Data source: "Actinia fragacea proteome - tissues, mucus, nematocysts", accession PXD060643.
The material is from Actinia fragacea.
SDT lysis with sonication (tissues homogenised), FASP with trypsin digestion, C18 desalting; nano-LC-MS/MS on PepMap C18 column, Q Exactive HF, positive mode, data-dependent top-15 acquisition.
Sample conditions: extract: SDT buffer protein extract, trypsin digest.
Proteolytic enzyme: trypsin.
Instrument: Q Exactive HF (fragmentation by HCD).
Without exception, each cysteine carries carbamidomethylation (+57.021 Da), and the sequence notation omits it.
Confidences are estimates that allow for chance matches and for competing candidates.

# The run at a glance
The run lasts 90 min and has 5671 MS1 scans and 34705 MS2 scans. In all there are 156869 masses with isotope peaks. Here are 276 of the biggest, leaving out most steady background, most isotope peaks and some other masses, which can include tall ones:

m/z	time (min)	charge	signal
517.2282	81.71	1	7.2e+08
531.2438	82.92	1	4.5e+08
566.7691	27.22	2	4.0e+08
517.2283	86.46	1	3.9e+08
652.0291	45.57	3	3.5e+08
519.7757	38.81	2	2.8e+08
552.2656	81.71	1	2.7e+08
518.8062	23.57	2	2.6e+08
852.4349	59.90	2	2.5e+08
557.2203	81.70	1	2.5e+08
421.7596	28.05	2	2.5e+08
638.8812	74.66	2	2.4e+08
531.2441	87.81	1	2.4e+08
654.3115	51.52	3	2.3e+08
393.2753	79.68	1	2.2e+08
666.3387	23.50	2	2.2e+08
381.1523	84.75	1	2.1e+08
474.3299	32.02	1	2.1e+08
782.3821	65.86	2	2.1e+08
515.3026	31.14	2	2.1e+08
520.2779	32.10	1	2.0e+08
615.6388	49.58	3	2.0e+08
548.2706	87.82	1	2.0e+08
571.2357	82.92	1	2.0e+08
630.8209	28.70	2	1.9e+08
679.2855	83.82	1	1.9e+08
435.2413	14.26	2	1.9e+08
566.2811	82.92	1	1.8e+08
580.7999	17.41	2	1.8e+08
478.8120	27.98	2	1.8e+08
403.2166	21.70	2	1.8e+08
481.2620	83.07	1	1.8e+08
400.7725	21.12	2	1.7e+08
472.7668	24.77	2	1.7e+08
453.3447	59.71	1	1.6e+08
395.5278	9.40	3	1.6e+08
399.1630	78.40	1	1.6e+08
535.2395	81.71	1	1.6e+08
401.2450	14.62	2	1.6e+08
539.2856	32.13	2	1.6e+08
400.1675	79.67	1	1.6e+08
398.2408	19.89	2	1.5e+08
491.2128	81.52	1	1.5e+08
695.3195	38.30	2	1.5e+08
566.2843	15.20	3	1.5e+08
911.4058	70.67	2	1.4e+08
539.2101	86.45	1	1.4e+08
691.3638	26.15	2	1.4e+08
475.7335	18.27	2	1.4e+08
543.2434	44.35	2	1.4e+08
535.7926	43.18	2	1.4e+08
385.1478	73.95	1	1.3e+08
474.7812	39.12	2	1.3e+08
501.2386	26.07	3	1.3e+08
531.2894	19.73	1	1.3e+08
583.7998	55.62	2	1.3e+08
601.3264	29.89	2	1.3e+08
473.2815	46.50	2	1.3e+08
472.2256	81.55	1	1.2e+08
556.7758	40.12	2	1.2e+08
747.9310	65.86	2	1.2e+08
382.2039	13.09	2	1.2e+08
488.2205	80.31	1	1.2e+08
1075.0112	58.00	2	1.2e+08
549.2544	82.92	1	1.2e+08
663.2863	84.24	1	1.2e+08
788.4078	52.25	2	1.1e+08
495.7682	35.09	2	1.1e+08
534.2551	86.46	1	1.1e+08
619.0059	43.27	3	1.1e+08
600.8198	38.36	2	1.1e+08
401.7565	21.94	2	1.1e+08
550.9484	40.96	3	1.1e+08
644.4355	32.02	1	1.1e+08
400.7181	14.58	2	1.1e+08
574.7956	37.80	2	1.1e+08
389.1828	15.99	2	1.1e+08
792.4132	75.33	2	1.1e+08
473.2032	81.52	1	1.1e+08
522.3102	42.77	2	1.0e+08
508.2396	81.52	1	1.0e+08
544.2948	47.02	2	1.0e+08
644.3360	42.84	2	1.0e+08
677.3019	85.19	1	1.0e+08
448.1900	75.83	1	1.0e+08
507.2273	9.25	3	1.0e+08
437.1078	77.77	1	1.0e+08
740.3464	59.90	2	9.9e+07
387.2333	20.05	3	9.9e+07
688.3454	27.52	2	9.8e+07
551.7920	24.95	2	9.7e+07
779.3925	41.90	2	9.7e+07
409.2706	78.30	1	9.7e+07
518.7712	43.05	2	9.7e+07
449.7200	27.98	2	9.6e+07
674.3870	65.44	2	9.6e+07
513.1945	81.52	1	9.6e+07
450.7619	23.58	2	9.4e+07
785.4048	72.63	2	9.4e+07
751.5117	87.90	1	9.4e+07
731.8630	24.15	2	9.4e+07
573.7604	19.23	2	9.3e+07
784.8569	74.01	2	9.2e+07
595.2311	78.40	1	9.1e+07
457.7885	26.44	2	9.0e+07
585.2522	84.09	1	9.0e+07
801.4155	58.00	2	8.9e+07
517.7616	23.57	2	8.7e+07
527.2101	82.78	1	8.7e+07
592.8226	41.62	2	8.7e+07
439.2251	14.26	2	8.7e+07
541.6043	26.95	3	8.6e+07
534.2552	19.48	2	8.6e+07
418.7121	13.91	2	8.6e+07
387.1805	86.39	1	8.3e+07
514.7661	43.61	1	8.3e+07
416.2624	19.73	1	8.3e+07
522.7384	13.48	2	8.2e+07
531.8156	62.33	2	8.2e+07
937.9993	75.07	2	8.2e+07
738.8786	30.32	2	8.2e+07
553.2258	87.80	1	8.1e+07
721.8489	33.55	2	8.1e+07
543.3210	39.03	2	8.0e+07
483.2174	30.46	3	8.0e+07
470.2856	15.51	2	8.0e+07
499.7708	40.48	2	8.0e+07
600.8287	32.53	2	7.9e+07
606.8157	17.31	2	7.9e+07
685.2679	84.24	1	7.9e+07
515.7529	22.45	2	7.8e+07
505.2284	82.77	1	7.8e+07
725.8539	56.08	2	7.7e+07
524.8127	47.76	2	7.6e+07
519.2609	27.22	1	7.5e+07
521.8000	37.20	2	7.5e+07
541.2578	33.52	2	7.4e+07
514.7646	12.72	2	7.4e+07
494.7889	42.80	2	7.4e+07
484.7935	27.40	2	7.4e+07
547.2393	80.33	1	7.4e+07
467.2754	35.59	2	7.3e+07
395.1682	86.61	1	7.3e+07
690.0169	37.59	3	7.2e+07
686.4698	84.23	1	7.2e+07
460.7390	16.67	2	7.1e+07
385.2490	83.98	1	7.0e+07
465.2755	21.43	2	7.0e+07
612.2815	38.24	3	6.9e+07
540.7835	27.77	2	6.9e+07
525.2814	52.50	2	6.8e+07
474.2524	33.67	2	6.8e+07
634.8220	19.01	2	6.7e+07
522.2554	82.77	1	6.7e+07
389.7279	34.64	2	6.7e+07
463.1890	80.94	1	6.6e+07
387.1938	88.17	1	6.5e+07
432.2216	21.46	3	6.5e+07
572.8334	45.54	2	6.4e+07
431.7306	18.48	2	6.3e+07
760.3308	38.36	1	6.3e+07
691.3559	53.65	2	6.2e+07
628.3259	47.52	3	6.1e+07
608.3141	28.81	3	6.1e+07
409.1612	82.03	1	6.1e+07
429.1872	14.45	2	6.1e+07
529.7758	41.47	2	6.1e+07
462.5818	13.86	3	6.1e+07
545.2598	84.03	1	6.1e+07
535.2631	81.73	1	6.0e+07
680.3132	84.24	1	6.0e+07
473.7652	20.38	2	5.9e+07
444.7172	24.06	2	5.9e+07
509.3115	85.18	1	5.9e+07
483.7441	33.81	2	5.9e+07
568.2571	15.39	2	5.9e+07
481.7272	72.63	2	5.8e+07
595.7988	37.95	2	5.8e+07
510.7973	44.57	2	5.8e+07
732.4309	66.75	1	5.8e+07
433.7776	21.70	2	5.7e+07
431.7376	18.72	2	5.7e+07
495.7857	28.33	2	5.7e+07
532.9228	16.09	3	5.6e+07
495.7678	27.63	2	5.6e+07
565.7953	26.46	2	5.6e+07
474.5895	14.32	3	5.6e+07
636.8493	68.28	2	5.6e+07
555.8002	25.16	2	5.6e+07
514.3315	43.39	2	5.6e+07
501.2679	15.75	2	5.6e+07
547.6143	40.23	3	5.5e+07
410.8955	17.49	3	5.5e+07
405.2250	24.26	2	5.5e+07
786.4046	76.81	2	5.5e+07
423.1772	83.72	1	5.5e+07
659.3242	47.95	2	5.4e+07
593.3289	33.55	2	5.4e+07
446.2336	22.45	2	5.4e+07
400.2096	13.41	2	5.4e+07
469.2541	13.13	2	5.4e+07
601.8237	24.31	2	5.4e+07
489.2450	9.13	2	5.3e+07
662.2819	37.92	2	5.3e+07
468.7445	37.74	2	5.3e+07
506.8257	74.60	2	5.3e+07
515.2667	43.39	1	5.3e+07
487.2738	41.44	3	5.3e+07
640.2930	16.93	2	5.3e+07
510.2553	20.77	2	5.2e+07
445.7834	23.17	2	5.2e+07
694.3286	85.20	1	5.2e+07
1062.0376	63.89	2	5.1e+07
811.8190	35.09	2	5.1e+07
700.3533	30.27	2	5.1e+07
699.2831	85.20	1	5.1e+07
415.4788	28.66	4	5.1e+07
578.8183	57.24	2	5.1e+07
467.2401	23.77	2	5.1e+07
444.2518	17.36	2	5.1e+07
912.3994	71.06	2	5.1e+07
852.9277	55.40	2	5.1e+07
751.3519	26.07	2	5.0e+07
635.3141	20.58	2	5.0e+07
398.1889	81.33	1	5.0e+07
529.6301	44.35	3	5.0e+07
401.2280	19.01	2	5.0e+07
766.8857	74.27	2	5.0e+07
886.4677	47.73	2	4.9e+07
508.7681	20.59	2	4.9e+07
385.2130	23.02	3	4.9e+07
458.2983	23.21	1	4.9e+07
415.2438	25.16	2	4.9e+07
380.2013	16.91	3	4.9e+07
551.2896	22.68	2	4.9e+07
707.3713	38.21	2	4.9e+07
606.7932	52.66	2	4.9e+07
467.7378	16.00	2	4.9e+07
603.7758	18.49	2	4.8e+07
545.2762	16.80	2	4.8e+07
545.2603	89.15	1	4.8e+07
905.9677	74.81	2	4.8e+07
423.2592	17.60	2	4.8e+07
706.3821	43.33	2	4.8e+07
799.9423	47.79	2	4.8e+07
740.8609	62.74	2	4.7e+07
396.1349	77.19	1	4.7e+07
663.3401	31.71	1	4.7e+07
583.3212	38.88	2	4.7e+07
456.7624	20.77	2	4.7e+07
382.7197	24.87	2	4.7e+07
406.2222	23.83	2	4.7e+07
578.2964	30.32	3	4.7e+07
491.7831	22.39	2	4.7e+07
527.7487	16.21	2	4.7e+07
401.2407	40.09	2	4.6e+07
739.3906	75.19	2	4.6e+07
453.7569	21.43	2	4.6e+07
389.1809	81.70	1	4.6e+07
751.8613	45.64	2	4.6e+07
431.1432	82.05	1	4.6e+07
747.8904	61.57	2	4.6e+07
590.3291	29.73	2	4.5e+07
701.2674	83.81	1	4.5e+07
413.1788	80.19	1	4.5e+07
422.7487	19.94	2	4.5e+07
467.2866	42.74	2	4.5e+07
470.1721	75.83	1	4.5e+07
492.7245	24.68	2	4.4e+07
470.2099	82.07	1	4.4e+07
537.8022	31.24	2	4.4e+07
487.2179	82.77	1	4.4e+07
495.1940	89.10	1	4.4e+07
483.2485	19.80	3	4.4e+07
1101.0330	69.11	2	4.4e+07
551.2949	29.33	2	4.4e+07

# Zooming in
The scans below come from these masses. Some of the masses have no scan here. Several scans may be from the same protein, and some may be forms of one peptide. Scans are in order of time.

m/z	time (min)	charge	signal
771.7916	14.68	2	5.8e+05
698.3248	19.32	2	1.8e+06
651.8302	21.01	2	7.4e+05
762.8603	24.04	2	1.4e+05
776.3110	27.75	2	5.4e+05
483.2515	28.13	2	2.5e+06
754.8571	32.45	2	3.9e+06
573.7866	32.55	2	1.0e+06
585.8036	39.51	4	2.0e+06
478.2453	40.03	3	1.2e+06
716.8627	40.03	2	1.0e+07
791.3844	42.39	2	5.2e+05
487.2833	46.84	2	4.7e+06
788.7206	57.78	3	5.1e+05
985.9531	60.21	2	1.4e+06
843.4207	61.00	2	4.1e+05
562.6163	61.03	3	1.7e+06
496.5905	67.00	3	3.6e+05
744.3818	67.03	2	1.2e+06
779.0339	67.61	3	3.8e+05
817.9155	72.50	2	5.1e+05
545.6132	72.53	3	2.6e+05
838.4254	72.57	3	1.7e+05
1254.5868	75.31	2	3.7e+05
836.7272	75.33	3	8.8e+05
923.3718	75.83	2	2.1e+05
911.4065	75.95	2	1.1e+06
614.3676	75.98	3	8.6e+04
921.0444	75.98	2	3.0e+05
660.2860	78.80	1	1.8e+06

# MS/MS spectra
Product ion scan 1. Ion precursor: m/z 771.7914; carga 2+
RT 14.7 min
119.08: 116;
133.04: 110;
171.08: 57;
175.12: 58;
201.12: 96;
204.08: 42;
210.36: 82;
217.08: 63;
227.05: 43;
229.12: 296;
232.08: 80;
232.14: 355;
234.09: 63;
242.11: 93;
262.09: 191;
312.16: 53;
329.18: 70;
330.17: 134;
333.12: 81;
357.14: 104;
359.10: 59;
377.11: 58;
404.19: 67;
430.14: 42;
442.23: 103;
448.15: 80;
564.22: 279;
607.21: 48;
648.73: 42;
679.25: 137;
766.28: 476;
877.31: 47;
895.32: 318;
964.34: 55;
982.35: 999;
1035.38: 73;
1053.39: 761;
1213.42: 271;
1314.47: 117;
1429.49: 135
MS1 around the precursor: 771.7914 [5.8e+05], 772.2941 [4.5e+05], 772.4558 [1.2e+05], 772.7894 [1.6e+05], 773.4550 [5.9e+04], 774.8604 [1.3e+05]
Match: IDTCASESDCGDGR, probability 99%
Source protein: Uncharacterized protein LOC116303314 (LOC116303314, A0A6P8IP87, Actinia tenebrosa)
Peak labels: {"Imm-C(cam)": 133.04, "y1": 175.12, "a2": 201.12, "internal-CA-CO": 204.08, "internal-DT": 217.08, "b2": 229.12, "internal-CA": 232.08, "y2": 232.14, "internal-TC-CO": 234.09, "internal-TC": 262.09, "b3-H2O": 312.16, "b3": 330.17, "internal-TCA": 333.12, "internal-DTC-H2O": 359.10, "internal-DTC": 377.11, "y4": 404.19, "internal-DTCA": 448.15, "y5": 564.22, "y11 2+": 607.21, "y12-H2O 2+": 648.73, "y6": 679.25, "y7": 766.28, "y8-H2O": 877.31, "y8": 895.32, "y9-H2O": 964.34, "y9": 982.35, "y10-H2O": 1035.38, "y10": 1053.39, "y11": 1213.42, "y12": 1314.47, "y13": 1429.49}

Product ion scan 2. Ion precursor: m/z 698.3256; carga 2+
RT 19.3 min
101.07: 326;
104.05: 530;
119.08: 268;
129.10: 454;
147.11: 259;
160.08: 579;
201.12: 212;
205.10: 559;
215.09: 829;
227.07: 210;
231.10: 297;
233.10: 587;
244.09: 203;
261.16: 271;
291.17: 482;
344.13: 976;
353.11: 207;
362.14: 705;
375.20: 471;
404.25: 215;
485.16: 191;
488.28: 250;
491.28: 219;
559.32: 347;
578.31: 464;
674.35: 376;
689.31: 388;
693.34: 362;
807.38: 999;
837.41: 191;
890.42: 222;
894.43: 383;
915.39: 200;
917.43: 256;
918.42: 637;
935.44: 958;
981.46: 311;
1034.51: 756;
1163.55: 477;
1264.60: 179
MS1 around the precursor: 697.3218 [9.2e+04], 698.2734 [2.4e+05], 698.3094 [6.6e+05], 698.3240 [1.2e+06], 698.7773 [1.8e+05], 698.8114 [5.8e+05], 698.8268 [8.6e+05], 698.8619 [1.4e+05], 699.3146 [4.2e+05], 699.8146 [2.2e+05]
Match: MTEVQNDSSLGSK, probability 99%
Source protein: Pyruvate kinase (LOC116300021, A0A6P8I9C5, Actinia tenebrosa)
Peak labels: {"Imm-Q": 101.07, "Imm-M": 104.05, "y1-H2O": 129.10, "y1": 147.11, "internal-SL": 201.12, "a2": 205.10, "b2-H2O": 215.09, "internal-TE": 231.10, "b2": 233.10, "y3": 291.17, "b3-H2O": 344.13, "b3": 362.14, "y4": 404.25, "y5": 491.28, "y6": 578.31, "y7": 693.34, "y8": 807.38, "y9-H2O": 917.43, "y9-NH3": 918.42, "y9": 935.44, "y10": 1034.51, "y11": 1163.55, "y12": 1264.60}

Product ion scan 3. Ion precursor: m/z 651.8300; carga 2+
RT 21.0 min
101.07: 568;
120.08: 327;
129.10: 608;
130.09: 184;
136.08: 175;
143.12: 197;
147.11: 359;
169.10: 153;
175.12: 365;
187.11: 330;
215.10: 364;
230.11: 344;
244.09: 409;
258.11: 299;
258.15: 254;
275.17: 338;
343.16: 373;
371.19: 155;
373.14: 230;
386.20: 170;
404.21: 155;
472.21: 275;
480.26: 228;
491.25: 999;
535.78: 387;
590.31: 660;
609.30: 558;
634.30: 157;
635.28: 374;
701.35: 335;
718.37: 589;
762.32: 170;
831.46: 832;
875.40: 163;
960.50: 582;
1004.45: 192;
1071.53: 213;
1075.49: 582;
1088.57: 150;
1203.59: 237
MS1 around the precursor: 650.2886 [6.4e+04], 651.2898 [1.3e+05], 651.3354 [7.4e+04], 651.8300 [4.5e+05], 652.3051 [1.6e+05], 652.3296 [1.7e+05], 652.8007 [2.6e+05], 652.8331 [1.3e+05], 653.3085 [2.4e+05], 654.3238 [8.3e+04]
Match: VDQELQVSEQK, probability 99%
Source protein: 2-hydroxyacyl-CoA lyase 2 (LOC116287539, A0A6P8H390, Actinia tenebrosa)
Peak labels: {"Imm-Q": 101.07, "y1-H2O": 129.10, "y1-NH3": 130.09, "y1": 147.11, "a2": 187.11, "b2": 215.10, "internal-QE-CO": 230.11, "internal-DQ": 244.09, "internal-QE": 258.11, "y2-NH3": 258.15, "y2": 275.17, "b3": 343.16, "internal-QEL": 371.19, "internal-DQE": 373.14, "y3-H2O": 386.20, "y3": 404.21, "b4": 472.21, "y4": 491.25, "y9-H2O 2+": 535.78, "y5": 590.31, "y6-NH3": 701.35, "y6": 718.37, "y7": 831.46, "y8": 960.50, "y9-NH3": 1071.53, "y9": 1088.57, "y10": 1203.59}

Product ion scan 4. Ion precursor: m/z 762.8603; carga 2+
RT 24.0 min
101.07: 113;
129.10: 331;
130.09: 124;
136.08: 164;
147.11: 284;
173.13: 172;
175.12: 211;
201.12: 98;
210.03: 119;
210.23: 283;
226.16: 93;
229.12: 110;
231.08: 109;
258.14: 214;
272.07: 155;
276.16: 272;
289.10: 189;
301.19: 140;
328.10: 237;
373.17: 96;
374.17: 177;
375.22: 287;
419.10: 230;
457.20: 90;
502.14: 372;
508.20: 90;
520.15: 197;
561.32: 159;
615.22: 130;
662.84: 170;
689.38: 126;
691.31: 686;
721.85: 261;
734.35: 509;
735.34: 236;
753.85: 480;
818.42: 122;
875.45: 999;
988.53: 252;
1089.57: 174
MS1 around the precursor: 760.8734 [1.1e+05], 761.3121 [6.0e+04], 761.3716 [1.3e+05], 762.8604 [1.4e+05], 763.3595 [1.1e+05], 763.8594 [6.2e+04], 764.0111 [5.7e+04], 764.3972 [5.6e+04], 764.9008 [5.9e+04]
Match: QCM[Oxidation]TIGEQSVVEK, probability 99%
Source protein: Uncharacterized protein LOC116303314 (LOC116303314, A0A6P8IP87, Actinia tenebrosa)
Peak labels: {"a1": 101.07, "y1-H2O": 129.10, "y1-NH3": 130.09, "y1": 147.11, "internal-VE-CO": 201.12, "internal-VE": 229.12, "y2-H2O": 258.14, "b2-NH3": 272.07, "y2": 276.16, "b2": 289.10, "y3": 375.22, "b3-NH3": 419.10, "b4-NH3": 520.15, "y5": 561.32, "y6": 689.38, "prec-H2O 2+": 753.85, "y7": 818.42, "y8": 875.45, "y9": 988.53, "y10": 1089.57}

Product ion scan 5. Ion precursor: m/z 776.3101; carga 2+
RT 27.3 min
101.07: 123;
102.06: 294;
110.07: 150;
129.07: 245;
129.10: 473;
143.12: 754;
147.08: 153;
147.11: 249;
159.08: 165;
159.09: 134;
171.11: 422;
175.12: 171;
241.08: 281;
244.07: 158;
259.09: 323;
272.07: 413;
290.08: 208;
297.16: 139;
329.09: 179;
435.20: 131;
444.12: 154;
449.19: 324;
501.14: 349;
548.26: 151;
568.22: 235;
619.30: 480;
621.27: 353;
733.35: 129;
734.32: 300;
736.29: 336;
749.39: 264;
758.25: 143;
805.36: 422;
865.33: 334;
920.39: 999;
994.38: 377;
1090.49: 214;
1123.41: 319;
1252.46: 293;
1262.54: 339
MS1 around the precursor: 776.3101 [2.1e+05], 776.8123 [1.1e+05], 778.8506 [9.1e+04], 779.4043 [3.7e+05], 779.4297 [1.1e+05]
Match: GIEEEEEDGEMRE, probability 99%
Source protein: Sm protein F (LOC116305931, A0A6P8IWL6, Actinia tenebrosa)
Peak labels: {"Imm-E": 102.06, "a2": 143.12, "b2": 171.11, "y3": 435.20, "y5": 621.27, "y6": 736.29, "y7": 865.33, "y8": 994.38, "y9": 1123.41, "y10": 1252.46}

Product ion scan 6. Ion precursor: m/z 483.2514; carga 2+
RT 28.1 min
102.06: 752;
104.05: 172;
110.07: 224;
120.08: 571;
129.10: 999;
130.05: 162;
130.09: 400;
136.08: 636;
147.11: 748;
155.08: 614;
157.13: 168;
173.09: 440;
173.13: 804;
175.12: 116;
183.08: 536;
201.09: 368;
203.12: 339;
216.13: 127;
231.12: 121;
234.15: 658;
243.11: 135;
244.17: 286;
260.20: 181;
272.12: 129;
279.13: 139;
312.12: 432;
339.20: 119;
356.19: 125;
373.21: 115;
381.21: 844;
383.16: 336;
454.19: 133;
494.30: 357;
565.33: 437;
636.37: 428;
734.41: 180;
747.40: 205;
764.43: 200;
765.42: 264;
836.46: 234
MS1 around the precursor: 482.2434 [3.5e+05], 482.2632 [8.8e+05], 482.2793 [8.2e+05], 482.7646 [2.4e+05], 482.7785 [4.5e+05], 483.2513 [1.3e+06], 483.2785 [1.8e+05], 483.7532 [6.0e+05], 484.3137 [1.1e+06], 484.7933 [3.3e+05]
Match: EAEAAIFSK, probability 99%
Source protein: Pyruvate kinase (LOC116300021, A0A6P8I9C5, Actinia tenebrosa)
Peak labels: {"a1": 102.06, "Imm-F": 120.08, "y1-H2O": 129.10, "y1-NH3": 130.09, "y1": 147.11, "a2": 173.09, "b2-H2O": 183.08, "b2": 201.09, "y2-H2O": 216.13, "y2": 234.15, "internal-AEA": 272.12, "b3-H2O": 312.12, "y3": 381.21, "b4-H2O": 383.16, "b5-H2O": 454.19, "y4": 494.30, "y5": 565.33, "y6": 636.37, "y7-H2O": 747.40, "y7": 765.42, "y8": 836.46}

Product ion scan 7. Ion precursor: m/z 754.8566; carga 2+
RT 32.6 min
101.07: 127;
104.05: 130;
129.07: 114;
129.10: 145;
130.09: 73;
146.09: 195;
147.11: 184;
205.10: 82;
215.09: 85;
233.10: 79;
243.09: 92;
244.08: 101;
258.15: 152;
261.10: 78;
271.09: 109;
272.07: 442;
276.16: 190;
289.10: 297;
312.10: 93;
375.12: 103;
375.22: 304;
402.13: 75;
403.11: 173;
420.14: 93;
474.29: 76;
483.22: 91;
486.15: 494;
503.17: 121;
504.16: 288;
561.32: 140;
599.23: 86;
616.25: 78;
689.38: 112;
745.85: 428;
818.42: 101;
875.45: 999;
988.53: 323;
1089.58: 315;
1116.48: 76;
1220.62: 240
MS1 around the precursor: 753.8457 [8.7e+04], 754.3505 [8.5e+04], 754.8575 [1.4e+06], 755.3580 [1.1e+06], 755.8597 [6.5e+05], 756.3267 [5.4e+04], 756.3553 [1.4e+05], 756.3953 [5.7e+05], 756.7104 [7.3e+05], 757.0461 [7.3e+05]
Against scan 4, the neutral mass is about 16.01 Da lighter. The peaks in common include that scan's y2, y3, y5, y6, y7, y8, y9 and y10.
Match: QCMTIGEQSVVEK, probability 99%
Source protein: Uncharacterized protein LOC116303314 (LOC116303314, A0A6P8IP87, Actinia tenebrosa)
Peak labels: {"a1": 101.07, "Imm-M": 104.05, "y1-H2O": 129.10, "y1-NH3": 130.09, "y1": 147.11, "internal-MT-CO": 205.10, "internal-MT-H2O": 215.09, "internal-MT": 233.10, "y2-H2O": 258.15, "a2": 261.10, "b2-H2O": 271.09, "b2-NH3": 272.07, "y2": 276.16, "b2": 289.10, "y3": 375.22, "b3-H2O": 402.13, "b3-NH3": 403.11, "b3": 420.14, "y4": 474.29, "b4-H2O": 503.17, "b4-NH3": 504.16, "y5": 561.32, "b5-H2O": 616.25, "y6": 689.38, "prec-H2O 2+": 745.85, "y7": 818.42, "y8": 875.45, "y9": 988.53, "y10": 1089.58, "b10-H2O": 1116.48, "y11": 1220.62}

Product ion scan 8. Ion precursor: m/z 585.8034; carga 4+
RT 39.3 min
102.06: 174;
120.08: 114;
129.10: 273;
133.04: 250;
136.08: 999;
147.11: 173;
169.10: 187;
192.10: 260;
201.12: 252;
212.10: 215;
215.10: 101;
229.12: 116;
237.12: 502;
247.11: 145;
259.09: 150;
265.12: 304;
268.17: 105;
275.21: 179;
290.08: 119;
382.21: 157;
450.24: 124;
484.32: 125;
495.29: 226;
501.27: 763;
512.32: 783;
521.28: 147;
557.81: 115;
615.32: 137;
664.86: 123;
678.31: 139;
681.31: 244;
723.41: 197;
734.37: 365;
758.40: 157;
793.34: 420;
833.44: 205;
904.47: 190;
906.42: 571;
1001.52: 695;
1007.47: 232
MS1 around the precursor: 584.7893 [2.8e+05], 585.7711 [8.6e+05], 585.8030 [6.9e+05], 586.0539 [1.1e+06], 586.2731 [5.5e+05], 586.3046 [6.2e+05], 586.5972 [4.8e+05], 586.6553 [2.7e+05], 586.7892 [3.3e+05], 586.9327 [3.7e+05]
Match: KGVNLPNCEVDLPAVSEQDKK, probability 99%
Source protein: Pyruvate kinase (LOC116300021, A0A6P8I9C5, Actinia tenebrosa)
Peak labels: {"Imm-E": 102.06, "y1-H2O": 129.10, "Imm-C(cam)": 133.04, "y1": 147.11, "b2-NH3": 169.10, "internal-EV-CO": 201.12, "internal-PN": 212.10, "internal-VD": 215.10, "internal-EV": 229.12, "b3-NH3": 268.17, "y2": 275.21, "internal-CE": 290.08, "b4-NH3": 382.21, "a5": 484.32, "b5-NH3": 495.29, "y9 2+": 501.27, "b5": 512.32, "y10 2+": 557.81, "y11 2+": 615.32, "y12 2+": 664.86, "b7": 723.41, "y6": 734.37, "y7": 833.44, "y8": 904.47, "y9": 1001.52}
Likely interfering peptide: YTIDESWEK (2+, m/z 585.77): b2 265.12, y5 678.31, y6 793.34, y7 906.42, y8 1007.47

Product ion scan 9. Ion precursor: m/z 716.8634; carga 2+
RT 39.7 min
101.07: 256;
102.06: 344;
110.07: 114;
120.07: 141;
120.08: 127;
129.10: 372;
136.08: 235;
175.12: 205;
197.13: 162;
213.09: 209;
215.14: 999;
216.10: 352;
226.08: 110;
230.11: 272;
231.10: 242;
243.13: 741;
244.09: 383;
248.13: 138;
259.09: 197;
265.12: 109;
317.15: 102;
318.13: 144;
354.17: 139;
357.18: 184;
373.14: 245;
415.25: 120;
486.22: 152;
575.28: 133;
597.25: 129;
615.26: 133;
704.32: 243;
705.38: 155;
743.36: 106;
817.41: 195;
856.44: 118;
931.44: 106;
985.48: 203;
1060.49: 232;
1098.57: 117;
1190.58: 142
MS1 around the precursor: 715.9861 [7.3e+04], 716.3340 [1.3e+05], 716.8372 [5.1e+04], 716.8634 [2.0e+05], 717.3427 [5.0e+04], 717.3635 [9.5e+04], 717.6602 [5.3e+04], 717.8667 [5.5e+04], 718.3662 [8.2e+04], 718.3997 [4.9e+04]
Match: IENEELKELSQT, probability 99%
Source protein: Uncharacterized protein LOC116303314 (LOC116303314, A0A6P8IP87, Actinia tenebrosa)
Peak labels: {"Imm-Q": 101.07, "y1-H2O": 102.06, "y1": 120.07, "a2": 215.14, "internal-SQ": 216.10, "internal-EN-H2O": 226.08, "y2-H2O": 230.11, "y2-NH3": 231.10, "b2": 243.13, "internal-EN": 244.09, "y2": 248.13, "internal-EE": 259.09, "y3-H2O": 317.15, "y3-NH3": 318.13, "b3": 357.18, "internal-ENE": 373.14, "b4": 486.22, "b5-H2O": 597.25, "b5": 615.26, "y6": 705.38, "b7": 856.44, "b8": 985.48, "b9": 1098.57, "y10": 1190.58}

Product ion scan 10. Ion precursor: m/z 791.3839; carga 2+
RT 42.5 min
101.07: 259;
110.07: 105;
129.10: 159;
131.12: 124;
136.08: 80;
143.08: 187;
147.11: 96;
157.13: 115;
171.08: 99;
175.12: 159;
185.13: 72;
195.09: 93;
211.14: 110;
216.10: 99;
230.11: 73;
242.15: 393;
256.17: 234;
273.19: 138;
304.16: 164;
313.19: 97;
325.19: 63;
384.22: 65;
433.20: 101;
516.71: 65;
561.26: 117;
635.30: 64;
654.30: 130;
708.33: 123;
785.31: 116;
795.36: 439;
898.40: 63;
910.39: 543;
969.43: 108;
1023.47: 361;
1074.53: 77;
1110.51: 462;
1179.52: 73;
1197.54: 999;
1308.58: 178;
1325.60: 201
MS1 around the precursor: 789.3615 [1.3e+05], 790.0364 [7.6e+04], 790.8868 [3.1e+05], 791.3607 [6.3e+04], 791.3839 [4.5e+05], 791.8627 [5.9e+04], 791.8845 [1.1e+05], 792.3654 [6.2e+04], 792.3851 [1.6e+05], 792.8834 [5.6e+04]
Match: no peptide assigned

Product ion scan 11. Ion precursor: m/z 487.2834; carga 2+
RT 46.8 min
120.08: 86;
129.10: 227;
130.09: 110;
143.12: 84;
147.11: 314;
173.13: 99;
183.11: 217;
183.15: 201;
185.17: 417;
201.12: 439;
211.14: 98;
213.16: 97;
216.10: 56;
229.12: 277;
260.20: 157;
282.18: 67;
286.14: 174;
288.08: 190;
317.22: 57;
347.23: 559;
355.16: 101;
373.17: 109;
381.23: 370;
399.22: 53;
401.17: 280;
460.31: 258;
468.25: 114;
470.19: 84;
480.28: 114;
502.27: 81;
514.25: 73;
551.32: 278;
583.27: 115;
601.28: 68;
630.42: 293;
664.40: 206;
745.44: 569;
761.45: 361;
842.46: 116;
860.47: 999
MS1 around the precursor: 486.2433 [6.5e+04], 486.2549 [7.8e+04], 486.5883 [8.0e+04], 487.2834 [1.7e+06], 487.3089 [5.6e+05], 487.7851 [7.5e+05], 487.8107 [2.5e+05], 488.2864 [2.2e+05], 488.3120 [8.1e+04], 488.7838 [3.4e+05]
Match: IDDGLISLK, probability 99%
Source protein: Pyruvate kinase (LOC116300021, A0A6P8I9C5, Actinia tenebrosa)
Peak labels: {"y1-H2O": 129.10, "y1-NH3": 130.09, "y1": 147.11, "a2": 201.12, "b2": 229.12, "y2": 260.20, "internal-DGL": 286.14, "internal-DDG": 288.08, "y3": 347.23, "a4": 373.17, "internal-DGLI": 399.22, "b4": 401.17, "y4": 460.31, "b5": 514.25, "y6": 630.42, "y7": 745.44, "y8-H2O": 842.46, "y8": 860.47}

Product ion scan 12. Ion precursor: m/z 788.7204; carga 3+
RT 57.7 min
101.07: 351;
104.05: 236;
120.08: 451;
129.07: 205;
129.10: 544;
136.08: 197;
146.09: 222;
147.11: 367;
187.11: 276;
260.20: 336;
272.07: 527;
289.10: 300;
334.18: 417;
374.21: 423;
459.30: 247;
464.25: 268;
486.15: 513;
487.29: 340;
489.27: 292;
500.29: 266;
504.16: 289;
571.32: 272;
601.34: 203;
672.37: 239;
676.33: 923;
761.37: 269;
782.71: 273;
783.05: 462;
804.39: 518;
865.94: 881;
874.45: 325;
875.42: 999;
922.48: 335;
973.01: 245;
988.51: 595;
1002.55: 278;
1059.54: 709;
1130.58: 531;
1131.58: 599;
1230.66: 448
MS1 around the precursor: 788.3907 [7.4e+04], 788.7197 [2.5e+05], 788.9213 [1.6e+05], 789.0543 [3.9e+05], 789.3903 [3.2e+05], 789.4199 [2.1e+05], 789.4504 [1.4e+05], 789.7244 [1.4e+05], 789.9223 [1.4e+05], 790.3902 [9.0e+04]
Against scan 7, the neutral mass is about 855.44 Da heavier. Recurring here: that scan's b2 and y1. Moved by the same mass: scan 7's y2 to 1131.58 (y9 here), y3 to 1230.66 (y10 here).
Match: QCMTIGEQSVVEKIENEELK, probability 99%
Source protein: Uncharacterized protein LOC116303314 (LOC116303314, A0A6P8IP87, Actinia tenebrosa)
Peak labels: {"a1": 101.07, "Imm-M": 104.05, "y1-H2O": 129.10, "y1": 147.11, "internal-SV": 187.11, "y2": 260.20, "b2-NH3": 272.07, "b2": 289.10, "b4-NH3": 504.16, "y6": 761.37, "prec-H2O 3+": 782.71, "prec-NH3 3+": 783.05, "y15 2+": 865.94, "y7": 874.45, "y16 2+": 922.48, "y17 2+": 973.01, "y8": 1002.55, "y9": 1131.58, "y10": 1230.66}

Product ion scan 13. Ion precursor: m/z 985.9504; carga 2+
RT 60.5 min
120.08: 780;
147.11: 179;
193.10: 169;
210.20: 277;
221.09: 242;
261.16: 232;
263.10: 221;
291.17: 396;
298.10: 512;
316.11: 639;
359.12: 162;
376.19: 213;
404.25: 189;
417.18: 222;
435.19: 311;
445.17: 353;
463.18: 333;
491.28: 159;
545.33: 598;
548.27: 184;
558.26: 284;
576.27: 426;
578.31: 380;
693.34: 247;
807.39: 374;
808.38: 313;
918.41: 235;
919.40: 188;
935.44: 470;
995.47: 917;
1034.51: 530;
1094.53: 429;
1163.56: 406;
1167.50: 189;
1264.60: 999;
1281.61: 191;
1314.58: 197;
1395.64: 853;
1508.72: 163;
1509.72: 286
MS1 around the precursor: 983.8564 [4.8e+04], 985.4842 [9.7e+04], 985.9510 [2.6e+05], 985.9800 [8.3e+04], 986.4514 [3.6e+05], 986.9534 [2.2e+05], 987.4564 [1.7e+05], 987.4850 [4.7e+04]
Compared with scan 2, the neutral mass is about 575.25 Da heavier. Shared peaks include that scan's y5, y6, y7, y8, y9, y10, y11 and y12.
Match: EADFLMTEVQNDSSLGSK, probability 90%
Source protein: Pyruvate kinase (LOC116300021, A0A6P8I9C5, Actinia tenebrosa)
Peak labels: {"Imm-F": 120.08, "y1": 147.11, "internal-FL": 261.16, "internal-DF": 263.10, "y3": 291.17, "b3-H2O": 298.10, "b3": 316.11, "internal-DFL": 376.19, "y4": 404.25, "a4": 435.19, "b4-H2O": 445.17, "b4": 463.18, "y5": 491.28, "a5": 548.27, "b5-H2O": 558.26, "b5": 576.27, "y6": 578.31, "y7": 693.34, "y8": 807.39, "y9-NH3": 918.41, "y9": 935.44, "y10": 1034.51, "y11": 1163.56, "y12": 1264.60, "y13": 1395.64, "y14": 1508.72, "y14 isotope": 1509.72}

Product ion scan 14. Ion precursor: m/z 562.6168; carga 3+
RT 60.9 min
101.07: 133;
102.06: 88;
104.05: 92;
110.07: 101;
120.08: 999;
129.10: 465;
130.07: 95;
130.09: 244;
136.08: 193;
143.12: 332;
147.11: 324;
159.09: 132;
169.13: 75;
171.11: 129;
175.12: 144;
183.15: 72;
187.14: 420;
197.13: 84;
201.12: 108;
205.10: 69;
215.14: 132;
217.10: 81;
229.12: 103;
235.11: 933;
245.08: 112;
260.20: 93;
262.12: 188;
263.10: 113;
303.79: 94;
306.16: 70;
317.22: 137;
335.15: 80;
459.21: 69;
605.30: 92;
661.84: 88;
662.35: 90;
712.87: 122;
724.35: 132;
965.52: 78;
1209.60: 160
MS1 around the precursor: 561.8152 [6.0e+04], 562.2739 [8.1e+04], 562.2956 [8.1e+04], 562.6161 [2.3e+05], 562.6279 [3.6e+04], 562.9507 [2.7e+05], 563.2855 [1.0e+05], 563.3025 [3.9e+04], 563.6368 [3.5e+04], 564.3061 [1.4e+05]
Match: DFTIDELKEYDGIK, probability 99%
Source protein: Membrane-associated progesterone receptor component 1-like (LOC116289584, A0A6P8HII7, Actinia tenebrosa)
Peak labels: {"Imm-E": 102.06, "Imm-F": 120.08, "y1-H2O": 129.10, "y1-NH3": 130.09, "Imm-Y": 136.08, "internal-GI-CO": 143.12, "y1": 147.11, "internal-GI": 171.11, "internal-TI-CO": 187.14, "internal-TI-H2O": 197.13, "internal-ID-CO": 201.12, "internal-TI": 215.14, "internal-ID": 229.12, "a2": 235.11, "internal-DE": 245.08, "y2": 260.20, "b2": 263.10, "y3": 317.22, "internal-TIDE": 459.21, "y10 2+": 605.30, "y11 2+": 661.84, "y11 2+ isotope": 662.35, "y6": 724.35, "y8": 965.52, "y10": 1209.60}

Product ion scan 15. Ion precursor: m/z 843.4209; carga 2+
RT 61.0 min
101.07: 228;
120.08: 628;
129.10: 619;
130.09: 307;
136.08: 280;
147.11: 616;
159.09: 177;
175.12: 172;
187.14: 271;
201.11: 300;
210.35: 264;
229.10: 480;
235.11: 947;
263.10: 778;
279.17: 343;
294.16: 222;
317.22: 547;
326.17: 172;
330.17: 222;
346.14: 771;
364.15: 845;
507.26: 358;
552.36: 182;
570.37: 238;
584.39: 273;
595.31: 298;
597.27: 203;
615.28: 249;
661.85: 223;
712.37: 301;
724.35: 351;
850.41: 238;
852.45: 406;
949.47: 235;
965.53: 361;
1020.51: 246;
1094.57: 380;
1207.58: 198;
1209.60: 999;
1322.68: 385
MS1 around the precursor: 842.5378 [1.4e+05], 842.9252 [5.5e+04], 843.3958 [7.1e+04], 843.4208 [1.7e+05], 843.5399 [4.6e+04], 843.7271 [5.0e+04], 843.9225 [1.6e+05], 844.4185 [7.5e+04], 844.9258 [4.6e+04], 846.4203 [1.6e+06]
Same neutral mass as scan 14, in a different charge state and at about the same time. The peaks in common include scan 14's b2, y1, y3, y6, y8, y10 and y11 2+.
Match: DFTIDELKEYDGIK, probability 99%
Source protein: Membrane-associated progesterone receptor component 1-like (LOC116289584, A0A6P8HII7, Actinia tenebrosa)
Peak labels: {"Imm-F": 120.08, "y1-H2O": 129.10, "y1-NH3": 130.09, "Imm-Y": 136.08, "y1": 147.11, "a2": 235.11, "b2": 263.10, "y3": 317.22, "internal-TID": 330.17, "b3-H2O": 346.14, "b3": 364.15, "y5": 595.31, "y11 2+": 661.85, "y12 2+": 712.37, "y6": 724.35, "y7": 852.45, "y8": 965.53, "y9": 1094.57, "y10": 1209.60, "y11": 1322.68}

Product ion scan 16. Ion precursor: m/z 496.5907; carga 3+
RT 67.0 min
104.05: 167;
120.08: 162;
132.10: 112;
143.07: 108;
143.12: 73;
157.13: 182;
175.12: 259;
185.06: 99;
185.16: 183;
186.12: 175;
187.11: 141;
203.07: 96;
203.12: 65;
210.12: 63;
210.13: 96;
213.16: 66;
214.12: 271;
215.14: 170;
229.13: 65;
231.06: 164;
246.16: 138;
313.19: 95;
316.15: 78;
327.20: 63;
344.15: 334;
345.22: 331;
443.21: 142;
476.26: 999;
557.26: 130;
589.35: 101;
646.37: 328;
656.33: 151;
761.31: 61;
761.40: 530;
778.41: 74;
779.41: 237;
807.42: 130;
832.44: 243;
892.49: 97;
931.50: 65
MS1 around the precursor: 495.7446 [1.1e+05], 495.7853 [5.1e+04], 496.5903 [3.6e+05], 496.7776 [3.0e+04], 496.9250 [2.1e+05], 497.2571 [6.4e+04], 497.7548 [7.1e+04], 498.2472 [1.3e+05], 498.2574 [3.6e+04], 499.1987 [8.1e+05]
Match: DDIVNVADGIMVAR, probability 99%
Source protein: Pyruvate kinase (LOC116300021, A0A6P8I9C5, Actinia tenebrosa)
Peak labels: {"Imm-M": 104.05, "y1": 175.12, "internal-IV-CO": 185.16, "internal-VN-CO": 186.12, "a2": 203.07, "internal-IV": 213.16, "internal-VN": 214.12, "y2-NH3": 229.13, "b2": 231.06, "y2": 246.16, "internal-VNV": 313.19, "a3": 316.15, "internal-IVN": 327.20, "b3": 344.15, "y3": 345.22, "b4": 443.21, "y4": 476.26, "b5": 557.26, "y5": 589.35, "y6": 646.37, "b6": 656.33, "y7": 761.40, "y8": 832.44, "y9": 931.50}

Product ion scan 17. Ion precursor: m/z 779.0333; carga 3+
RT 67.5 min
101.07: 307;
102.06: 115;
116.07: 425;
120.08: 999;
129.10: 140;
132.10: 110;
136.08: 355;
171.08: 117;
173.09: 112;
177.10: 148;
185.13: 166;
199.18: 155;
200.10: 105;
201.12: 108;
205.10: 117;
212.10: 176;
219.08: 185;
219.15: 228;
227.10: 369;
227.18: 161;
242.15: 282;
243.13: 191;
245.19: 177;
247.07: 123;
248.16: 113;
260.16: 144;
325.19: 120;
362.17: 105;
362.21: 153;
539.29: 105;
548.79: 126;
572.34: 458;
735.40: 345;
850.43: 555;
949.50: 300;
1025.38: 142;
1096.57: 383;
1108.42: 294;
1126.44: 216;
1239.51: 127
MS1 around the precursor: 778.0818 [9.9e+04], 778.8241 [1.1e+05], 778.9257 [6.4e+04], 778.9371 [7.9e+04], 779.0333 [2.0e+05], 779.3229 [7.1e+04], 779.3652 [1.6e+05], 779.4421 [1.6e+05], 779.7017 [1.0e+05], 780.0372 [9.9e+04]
Match: DMFDKGDSETIFVDYPNITK, probability 90%
Source protein: Pyruvate kinase (LOC116300021, A0A6P8I9C5, Actinia tenebrosa)
Peak labels: {"Imm-E": 102.06, "y2-NH3 2+": 116.07, "Imm-F": 120.08, "y1-H2O": 129.10, "Imm-Y": 136.08, "internal-PN": 212.10, "a2": 219.08, "b2": 247.07, "y2": 248.16, "internal-PNI": 325.19, "internal-FVD": 362.17, "internal-TIF": 362.21, "y9 2+": 548.79, "y5": 572.34, "y6": 735.40, "y7": 850.43, "y8": 949.50, "b9": 1025.38, "y9": 1096.57, "b10-H2O": 1108.42, "b10": 1126.44, "b11": 1239.51}

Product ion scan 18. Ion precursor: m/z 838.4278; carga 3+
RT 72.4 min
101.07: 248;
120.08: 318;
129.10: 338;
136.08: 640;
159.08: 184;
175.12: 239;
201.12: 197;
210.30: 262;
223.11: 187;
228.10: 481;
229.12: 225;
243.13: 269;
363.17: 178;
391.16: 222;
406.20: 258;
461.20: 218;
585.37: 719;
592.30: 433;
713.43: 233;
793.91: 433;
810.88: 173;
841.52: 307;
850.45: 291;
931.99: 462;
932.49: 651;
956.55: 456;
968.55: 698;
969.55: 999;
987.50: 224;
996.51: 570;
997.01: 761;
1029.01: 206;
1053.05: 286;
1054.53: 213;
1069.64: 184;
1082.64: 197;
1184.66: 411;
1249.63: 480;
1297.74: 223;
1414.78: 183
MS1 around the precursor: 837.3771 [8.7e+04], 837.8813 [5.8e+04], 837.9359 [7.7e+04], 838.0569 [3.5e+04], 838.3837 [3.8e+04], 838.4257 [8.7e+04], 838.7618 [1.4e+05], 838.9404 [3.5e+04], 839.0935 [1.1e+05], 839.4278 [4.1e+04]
Match: ASSYLEYLCELDIDKQPVTIR, probability 99%
Source protein: Pyruvate kinase (LOC116300021, A0A6P8I9C5, Actinia tenebrosa)
Peak labels: {"Imm-Q": 101.07, "Imm-Y": 136.08, "b2": 159.08, "y1": 175.12, "internal-VT": 201.12, "b3-H2O": 228.10, "internal-LD": 229.12, "internal-LE": 243.13, "b4-H2O": 391.16, "internal-YLE": 406.20, "y5": 585.37, "y6": 713.43, "y13 2+": 793.91, "y7": 841.52, "y14 2+": 850.45, "y15 2+": 931.99, "y15 2+ isotope": 932.49, "y8": 956.55, "y16-H2O 2+": 987.50, "y16 2+": 996.51, "y16 2+ isotope": 997.01, "y17 2+": 1053.05, "y9": 1069.64, "y10": 1184.66, "y11": 1297.74}

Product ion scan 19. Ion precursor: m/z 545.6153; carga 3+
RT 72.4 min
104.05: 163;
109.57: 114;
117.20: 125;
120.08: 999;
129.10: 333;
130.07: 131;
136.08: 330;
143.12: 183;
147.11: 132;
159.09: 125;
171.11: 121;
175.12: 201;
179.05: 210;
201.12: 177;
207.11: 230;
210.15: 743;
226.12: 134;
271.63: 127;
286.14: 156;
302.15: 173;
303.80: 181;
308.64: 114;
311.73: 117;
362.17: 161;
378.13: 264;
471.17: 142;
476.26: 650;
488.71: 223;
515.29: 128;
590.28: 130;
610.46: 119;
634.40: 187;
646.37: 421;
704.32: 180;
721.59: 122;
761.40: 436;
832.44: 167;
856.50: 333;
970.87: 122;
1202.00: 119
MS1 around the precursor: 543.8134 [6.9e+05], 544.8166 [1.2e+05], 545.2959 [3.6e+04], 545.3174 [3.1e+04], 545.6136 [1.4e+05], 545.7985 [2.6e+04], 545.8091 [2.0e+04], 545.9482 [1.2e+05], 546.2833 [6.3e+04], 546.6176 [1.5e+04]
Relative to scan 16, this peptide measures about 147.07 Da heavier. The peaks in common include that scan's y1, y4, y6, y7 and y8. Moved by the same mass: that scan's b2 to 378.13 (b3 here), b4 to 590.28 (b5 here), b5 to 704.32 (b6 here).
Match: FDDIVNVADGIMVAR, probability 99%
Source protein: Pyruvate kinase (LOC116300021, A0A6P8I9C5, Actinia tenebrosa)
Peak labels: {"Imm-M": 104.05, "Imm-F": 120.08, "y1": 175.12, "internal-VAD": 286.14, "internal-GIM": 302.15, "b3": 378.13, "y4": 476.26, "b5": 590.28, "y6": 646.37, "b6": 704.32, "y7": 761.40, "y8": 832.44}

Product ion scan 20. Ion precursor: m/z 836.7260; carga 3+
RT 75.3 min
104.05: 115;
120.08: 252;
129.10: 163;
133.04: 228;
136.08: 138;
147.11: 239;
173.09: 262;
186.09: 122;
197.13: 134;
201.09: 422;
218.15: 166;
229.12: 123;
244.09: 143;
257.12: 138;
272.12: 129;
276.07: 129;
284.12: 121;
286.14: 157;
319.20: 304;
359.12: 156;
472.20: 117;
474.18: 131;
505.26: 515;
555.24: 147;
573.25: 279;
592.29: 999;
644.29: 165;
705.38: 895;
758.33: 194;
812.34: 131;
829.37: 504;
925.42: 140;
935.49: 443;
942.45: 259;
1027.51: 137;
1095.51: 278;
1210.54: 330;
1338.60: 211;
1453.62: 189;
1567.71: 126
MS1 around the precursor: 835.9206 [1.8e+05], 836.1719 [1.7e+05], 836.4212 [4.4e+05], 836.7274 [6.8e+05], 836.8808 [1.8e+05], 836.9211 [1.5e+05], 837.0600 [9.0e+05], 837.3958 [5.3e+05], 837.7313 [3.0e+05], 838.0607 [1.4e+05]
Match: AEASDVANAILDGADCVMLSGETAK, probability 99%
Source protein: Pyruvate kinase (LOC116300021, A0A6P8I9C5, Actinia tenebrosa)
Peak labels: {"Imm-M": 104.05, "y1-H2O": 129.10, "Imm-C(cam)": 133.04, "y1": 147.11, "a2": 173.09, "internal-AN": 186.09, "b2": 201.09, "y2": 218.15, "internal-LD": 229.12, "internal-DGA": 244.09, "internal-ANA": 257.12, "b3": 272.12, "internal-DC": 276.07, "internal-DVA": 286.14, "y3": 319.20, "internal-DGAD": 359.12, "b5": 474.18, "y5": 505.26, "b6-H2O": 555.24, "b6": 573.25, "y6": 592.29, "b7": 644.29, "y7": 705.38, "b8": 758.33, "b9-NH3": 812.34, "b9": 829.37, "b10-NH3": 925.42, "y9": 935.49, "b10": 942.45, "y10": 1095.51, "y11": 1210.54, "y13": 1338.60, "y14": 1453.62}

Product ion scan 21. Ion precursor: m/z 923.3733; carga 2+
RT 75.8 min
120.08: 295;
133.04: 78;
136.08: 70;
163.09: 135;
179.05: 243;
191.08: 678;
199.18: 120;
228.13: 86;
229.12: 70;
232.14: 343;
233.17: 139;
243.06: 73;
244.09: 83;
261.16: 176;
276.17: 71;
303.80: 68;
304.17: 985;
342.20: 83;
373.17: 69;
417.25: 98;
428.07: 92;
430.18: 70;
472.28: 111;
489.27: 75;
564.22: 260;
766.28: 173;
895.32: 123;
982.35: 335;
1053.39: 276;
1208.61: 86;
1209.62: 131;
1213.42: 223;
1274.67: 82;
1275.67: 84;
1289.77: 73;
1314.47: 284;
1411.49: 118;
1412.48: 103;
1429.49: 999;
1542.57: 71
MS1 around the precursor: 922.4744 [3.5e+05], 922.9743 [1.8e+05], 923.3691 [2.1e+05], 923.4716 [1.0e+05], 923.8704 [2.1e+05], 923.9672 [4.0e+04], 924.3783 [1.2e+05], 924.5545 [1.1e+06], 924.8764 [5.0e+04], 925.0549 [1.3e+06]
Against scan 1, the neutral mass is about 303.16 Da heavier. Recurring here: that scan's y5, y7, y8, y9, y10, y11, y12 and y13.
Match: [Carbamyl]-FLIDTCASESDCGDGR, probability 90%
Source protein: Uncharacterized protein LOC116303314 (LOC116303314, A0A6P8IP87, Actinia tenebrosa)
Peak labels: {"Imm-F": 120.08, "Imm-C(cam)": 133.04, "a1": 163.09, "b1": 191.08, "internal-ID": 229.12, "y2": 232.14, "a2": 276.17, "b2": 304.17, "internal-LID": 342.20, "b3": 417.25, "y5": 564.22, "y7": 766.28, "y8": 895.32, "y9": 982.35, "y10": 1053.39, "y11": 1213.42, "y12": 1314.47, "y13-H2O": 1411.49, "y13-NH3": 1412.48, "y13": 1429.49, "y14": 1542.57}

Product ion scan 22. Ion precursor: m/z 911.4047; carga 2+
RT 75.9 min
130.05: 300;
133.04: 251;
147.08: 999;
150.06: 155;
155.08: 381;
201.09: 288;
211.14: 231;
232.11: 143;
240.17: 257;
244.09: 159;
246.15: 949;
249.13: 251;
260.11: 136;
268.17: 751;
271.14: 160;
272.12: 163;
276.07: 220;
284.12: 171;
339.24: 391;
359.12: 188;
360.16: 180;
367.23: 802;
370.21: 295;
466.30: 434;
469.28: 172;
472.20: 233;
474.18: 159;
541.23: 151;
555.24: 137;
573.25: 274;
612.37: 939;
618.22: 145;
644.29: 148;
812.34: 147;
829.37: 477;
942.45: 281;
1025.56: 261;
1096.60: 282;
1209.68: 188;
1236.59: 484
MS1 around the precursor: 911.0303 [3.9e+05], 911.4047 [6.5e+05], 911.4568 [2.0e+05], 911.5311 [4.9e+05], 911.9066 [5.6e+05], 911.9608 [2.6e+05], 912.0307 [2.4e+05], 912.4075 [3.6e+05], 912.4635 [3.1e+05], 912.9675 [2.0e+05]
Compared with scan 20, this peptide measures about 686.36 Da lighter. The peaks in common include that scan's b2, b3, b5, b6, b7, b9 and b10. Moved by the same mass: scan 20's y9 to 249.13 (y2 here).
Match: AEASDVANAILDGADCVM, probability 99%
Source protein: Pyruvate kinase (LOC116300021, A0A6P8I9C5, Actinia tenebrosa)
Peak labels: {"Imm-C(cam)": 133.04, "y1": 150.06, "b2": 201.09, "y2": 249.13, "b3": 272.12, "b5": 474.18, "b6-H2O": 555.24, "b6": 573.25, "b7": 644.29, "b9-NH3": 812.34, "b9": 829.37, "b10": 942.45}

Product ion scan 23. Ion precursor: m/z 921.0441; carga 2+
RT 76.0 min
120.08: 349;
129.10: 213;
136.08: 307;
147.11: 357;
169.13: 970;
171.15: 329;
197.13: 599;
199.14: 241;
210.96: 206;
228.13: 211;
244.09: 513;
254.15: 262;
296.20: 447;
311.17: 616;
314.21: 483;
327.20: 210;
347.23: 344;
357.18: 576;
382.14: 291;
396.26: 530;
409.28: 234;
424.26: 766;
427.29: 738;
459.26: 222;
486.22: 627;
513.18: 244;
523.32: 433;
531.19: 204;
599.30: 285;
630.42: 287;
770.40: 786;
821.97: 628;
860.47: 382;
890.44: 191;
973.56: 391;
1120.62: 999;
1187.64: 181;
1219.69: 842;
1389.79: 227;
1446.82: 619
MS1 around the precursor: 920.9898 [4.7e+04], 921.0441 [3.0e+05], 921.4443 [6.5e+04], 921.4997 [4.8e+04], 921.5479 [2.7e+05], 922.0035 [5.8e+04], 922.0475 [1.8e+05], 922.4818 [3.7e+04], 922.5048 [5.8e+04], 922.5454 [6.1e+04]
Compared with scan 11, the neutral mass is about 867.52 Da heavier. Shared peaks include that scan's y1, y3, y6 and y8.
Match: VVPVGGIVFIDDGLISLK, probability 99%
Source protein: Pyruvate kinase (LOC116300021, A0A6P8I9C5, Actinia tenebrosa)
Peak labels: {"Imm-F": 120.08, "y1-H2O": 129.10, "y1": 147.11, "a2": 171.15, "b2": 199.14, "internal-GGI": 228.13, "internal-PVG": 254.15, "b3": 296.20, "internal-PVGG": 311.17, "internal-LIS": 314.21, "internal-VGGI": 327.20, "y3": 347.23, "internal-PVGGI": 424.26, "internal-LISL": 427.29, "internal-PVGGIV": 523.32, "y6": 630.42, "y16 2+": 821.97, "y8": 860.47, "y9": 973.56, "y10": 1120.62, "y11": 1219.69, "y13": 1389.79, "y14": 1446.82}

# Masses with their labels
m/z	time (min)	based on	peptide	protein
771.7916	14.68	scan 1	IDTCASESDCGDGR	Uncharacterized protein LOC116303314 (A0A6P8IP87)
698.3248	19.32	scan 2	MTEVQNDSSLGSK	Pyruvate kinase (A0A6P8I9C5)
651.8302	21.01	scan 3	VDQELQVSEQK	2-hydroxyacyl-CoA lyase 2 (A0A6P8H390)
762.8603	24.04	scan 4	QCM[Oxidation]TIGEQSVVEK	Uncharacterized protein LOC116303314 (A0A6P8IP87)
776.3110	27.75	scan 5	GIEEEEEDGEMRE	Sm protein F (A0A6P8IWL6)
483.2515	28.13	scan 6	EAEAAIFSK	Pyruvate kinase (A0A6P8I9C5)
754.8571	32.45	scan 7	QCMTIGEQSVVEK	Uncharacterized protein LOC116303314 (A0A6P8IP87)
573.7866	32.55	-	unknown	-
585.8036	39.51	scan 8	KGVNLPNCEVDLPAVSEQDKK	Pyruvate kinase (A0A6P8I9C5)
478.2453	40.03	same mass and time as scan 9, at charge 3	IENEELKELSQT	Uncharacterized protein LOC116303314 (A0A6P8IP87)
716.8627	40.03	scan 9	IENEELKELSQT	Uncharacterized protein LOC116303314 (A0A6P8IP87)
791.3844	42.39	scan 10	unknown	-
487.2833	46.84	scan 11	IDDGLISLK	Pyruvate kinase (A0A6P8I9C5)
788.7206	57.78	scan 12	QCMTIGEQSVVEKIENEELK	Uncharacterized protein LOC116303314 (A0A6P8IP87)
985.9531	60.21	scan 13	EADFLMTEVQNDSSLGSK	Pyruvate kinase (A0A6P8I9C5)
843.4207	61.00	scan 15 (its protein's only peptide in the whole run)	DFTIDELKEYDGIK	Membrane-associated progesterone receptor component 1-like (A0A6P8HII7) (rests on one peptide)
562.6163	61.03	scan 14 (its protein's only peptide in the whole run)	DFTIDELKEYDGIK	Membrane-associated progesterone receptor component 1-like (A0A6P8HII7) (rests on one peptide)
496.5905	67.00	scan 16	DDIVNVADGIMVAR	Pyruvate kinase (A0A6P8I9C5)
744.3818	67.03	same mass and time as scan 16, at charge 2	DDIVNVADGIMVAR	Pyruvate kinase (A0A6P8I9C5)
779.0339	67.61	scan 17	DMFDKGDSETIFVDYPNITK	Pyruvate kinase (A0A6P8I9C5)
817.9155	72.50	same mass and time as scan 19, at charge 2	FDDIVNVADGIMVAR	Pyruvate kinase (A0A6P8I9C5)
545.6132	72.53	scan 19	FDDIVNVADGIMVAR	Pyruvate kinase (A0A6P8I9C5)
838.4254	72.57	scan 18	ASSYLEYLCELDIDKQPVTIR	Pyruvate kinase (A0A6P8I9C5)
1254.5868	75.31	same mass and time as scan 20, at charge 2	AEASDVANAILDGADCVMLSGETAK	Pyruvate kinase (A0A6P8I9C5)
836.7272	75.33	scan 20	AEASDVANAILDGADCVMLSGETAK	Pyruvate kinase (A0A6P8I9C5)
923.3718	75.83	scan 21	[Carbamyl]-FLIDTCASESDCGDGR	Uncharacterized protein LOC116303314 (A0A6P8IP87)
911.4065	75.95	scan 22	AEASDVANAILDGADCVM	Pyruvate kinase (A0A6P8I9C5)
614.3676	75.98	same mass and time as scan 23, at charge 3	VVPVGGIVFIDDGLISLK	Pyruvate kinase (A0A6P8I9C5)
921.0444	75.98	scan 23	VVPVGGIVFIDDGLISLK	Pyruvate kinase (A0A6P8I9C5)
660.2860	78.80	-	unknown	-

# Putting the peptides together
- Scans 1, 4, 7, 9, 12 and 21: 5 peptides of Uncharacterized protein LOC116303314 (LOC116303314, A0A6P8IP87, Actinia tenebrosa). These scans cover residues 89-113 and 118-133 of its 192 residues.
- Scans 2, 6, 8, 11, 13, 16, 17, 18, 19, 20, 22 and 23: 12 peptides of Pyruvate kinase (LOC116300021, A0A6P8I9C5, Actinia tenebrosa). These scans cover residues 26-46, 145-182, 187-225, 278-292, 341-365 and 382-390 of its 553 residues.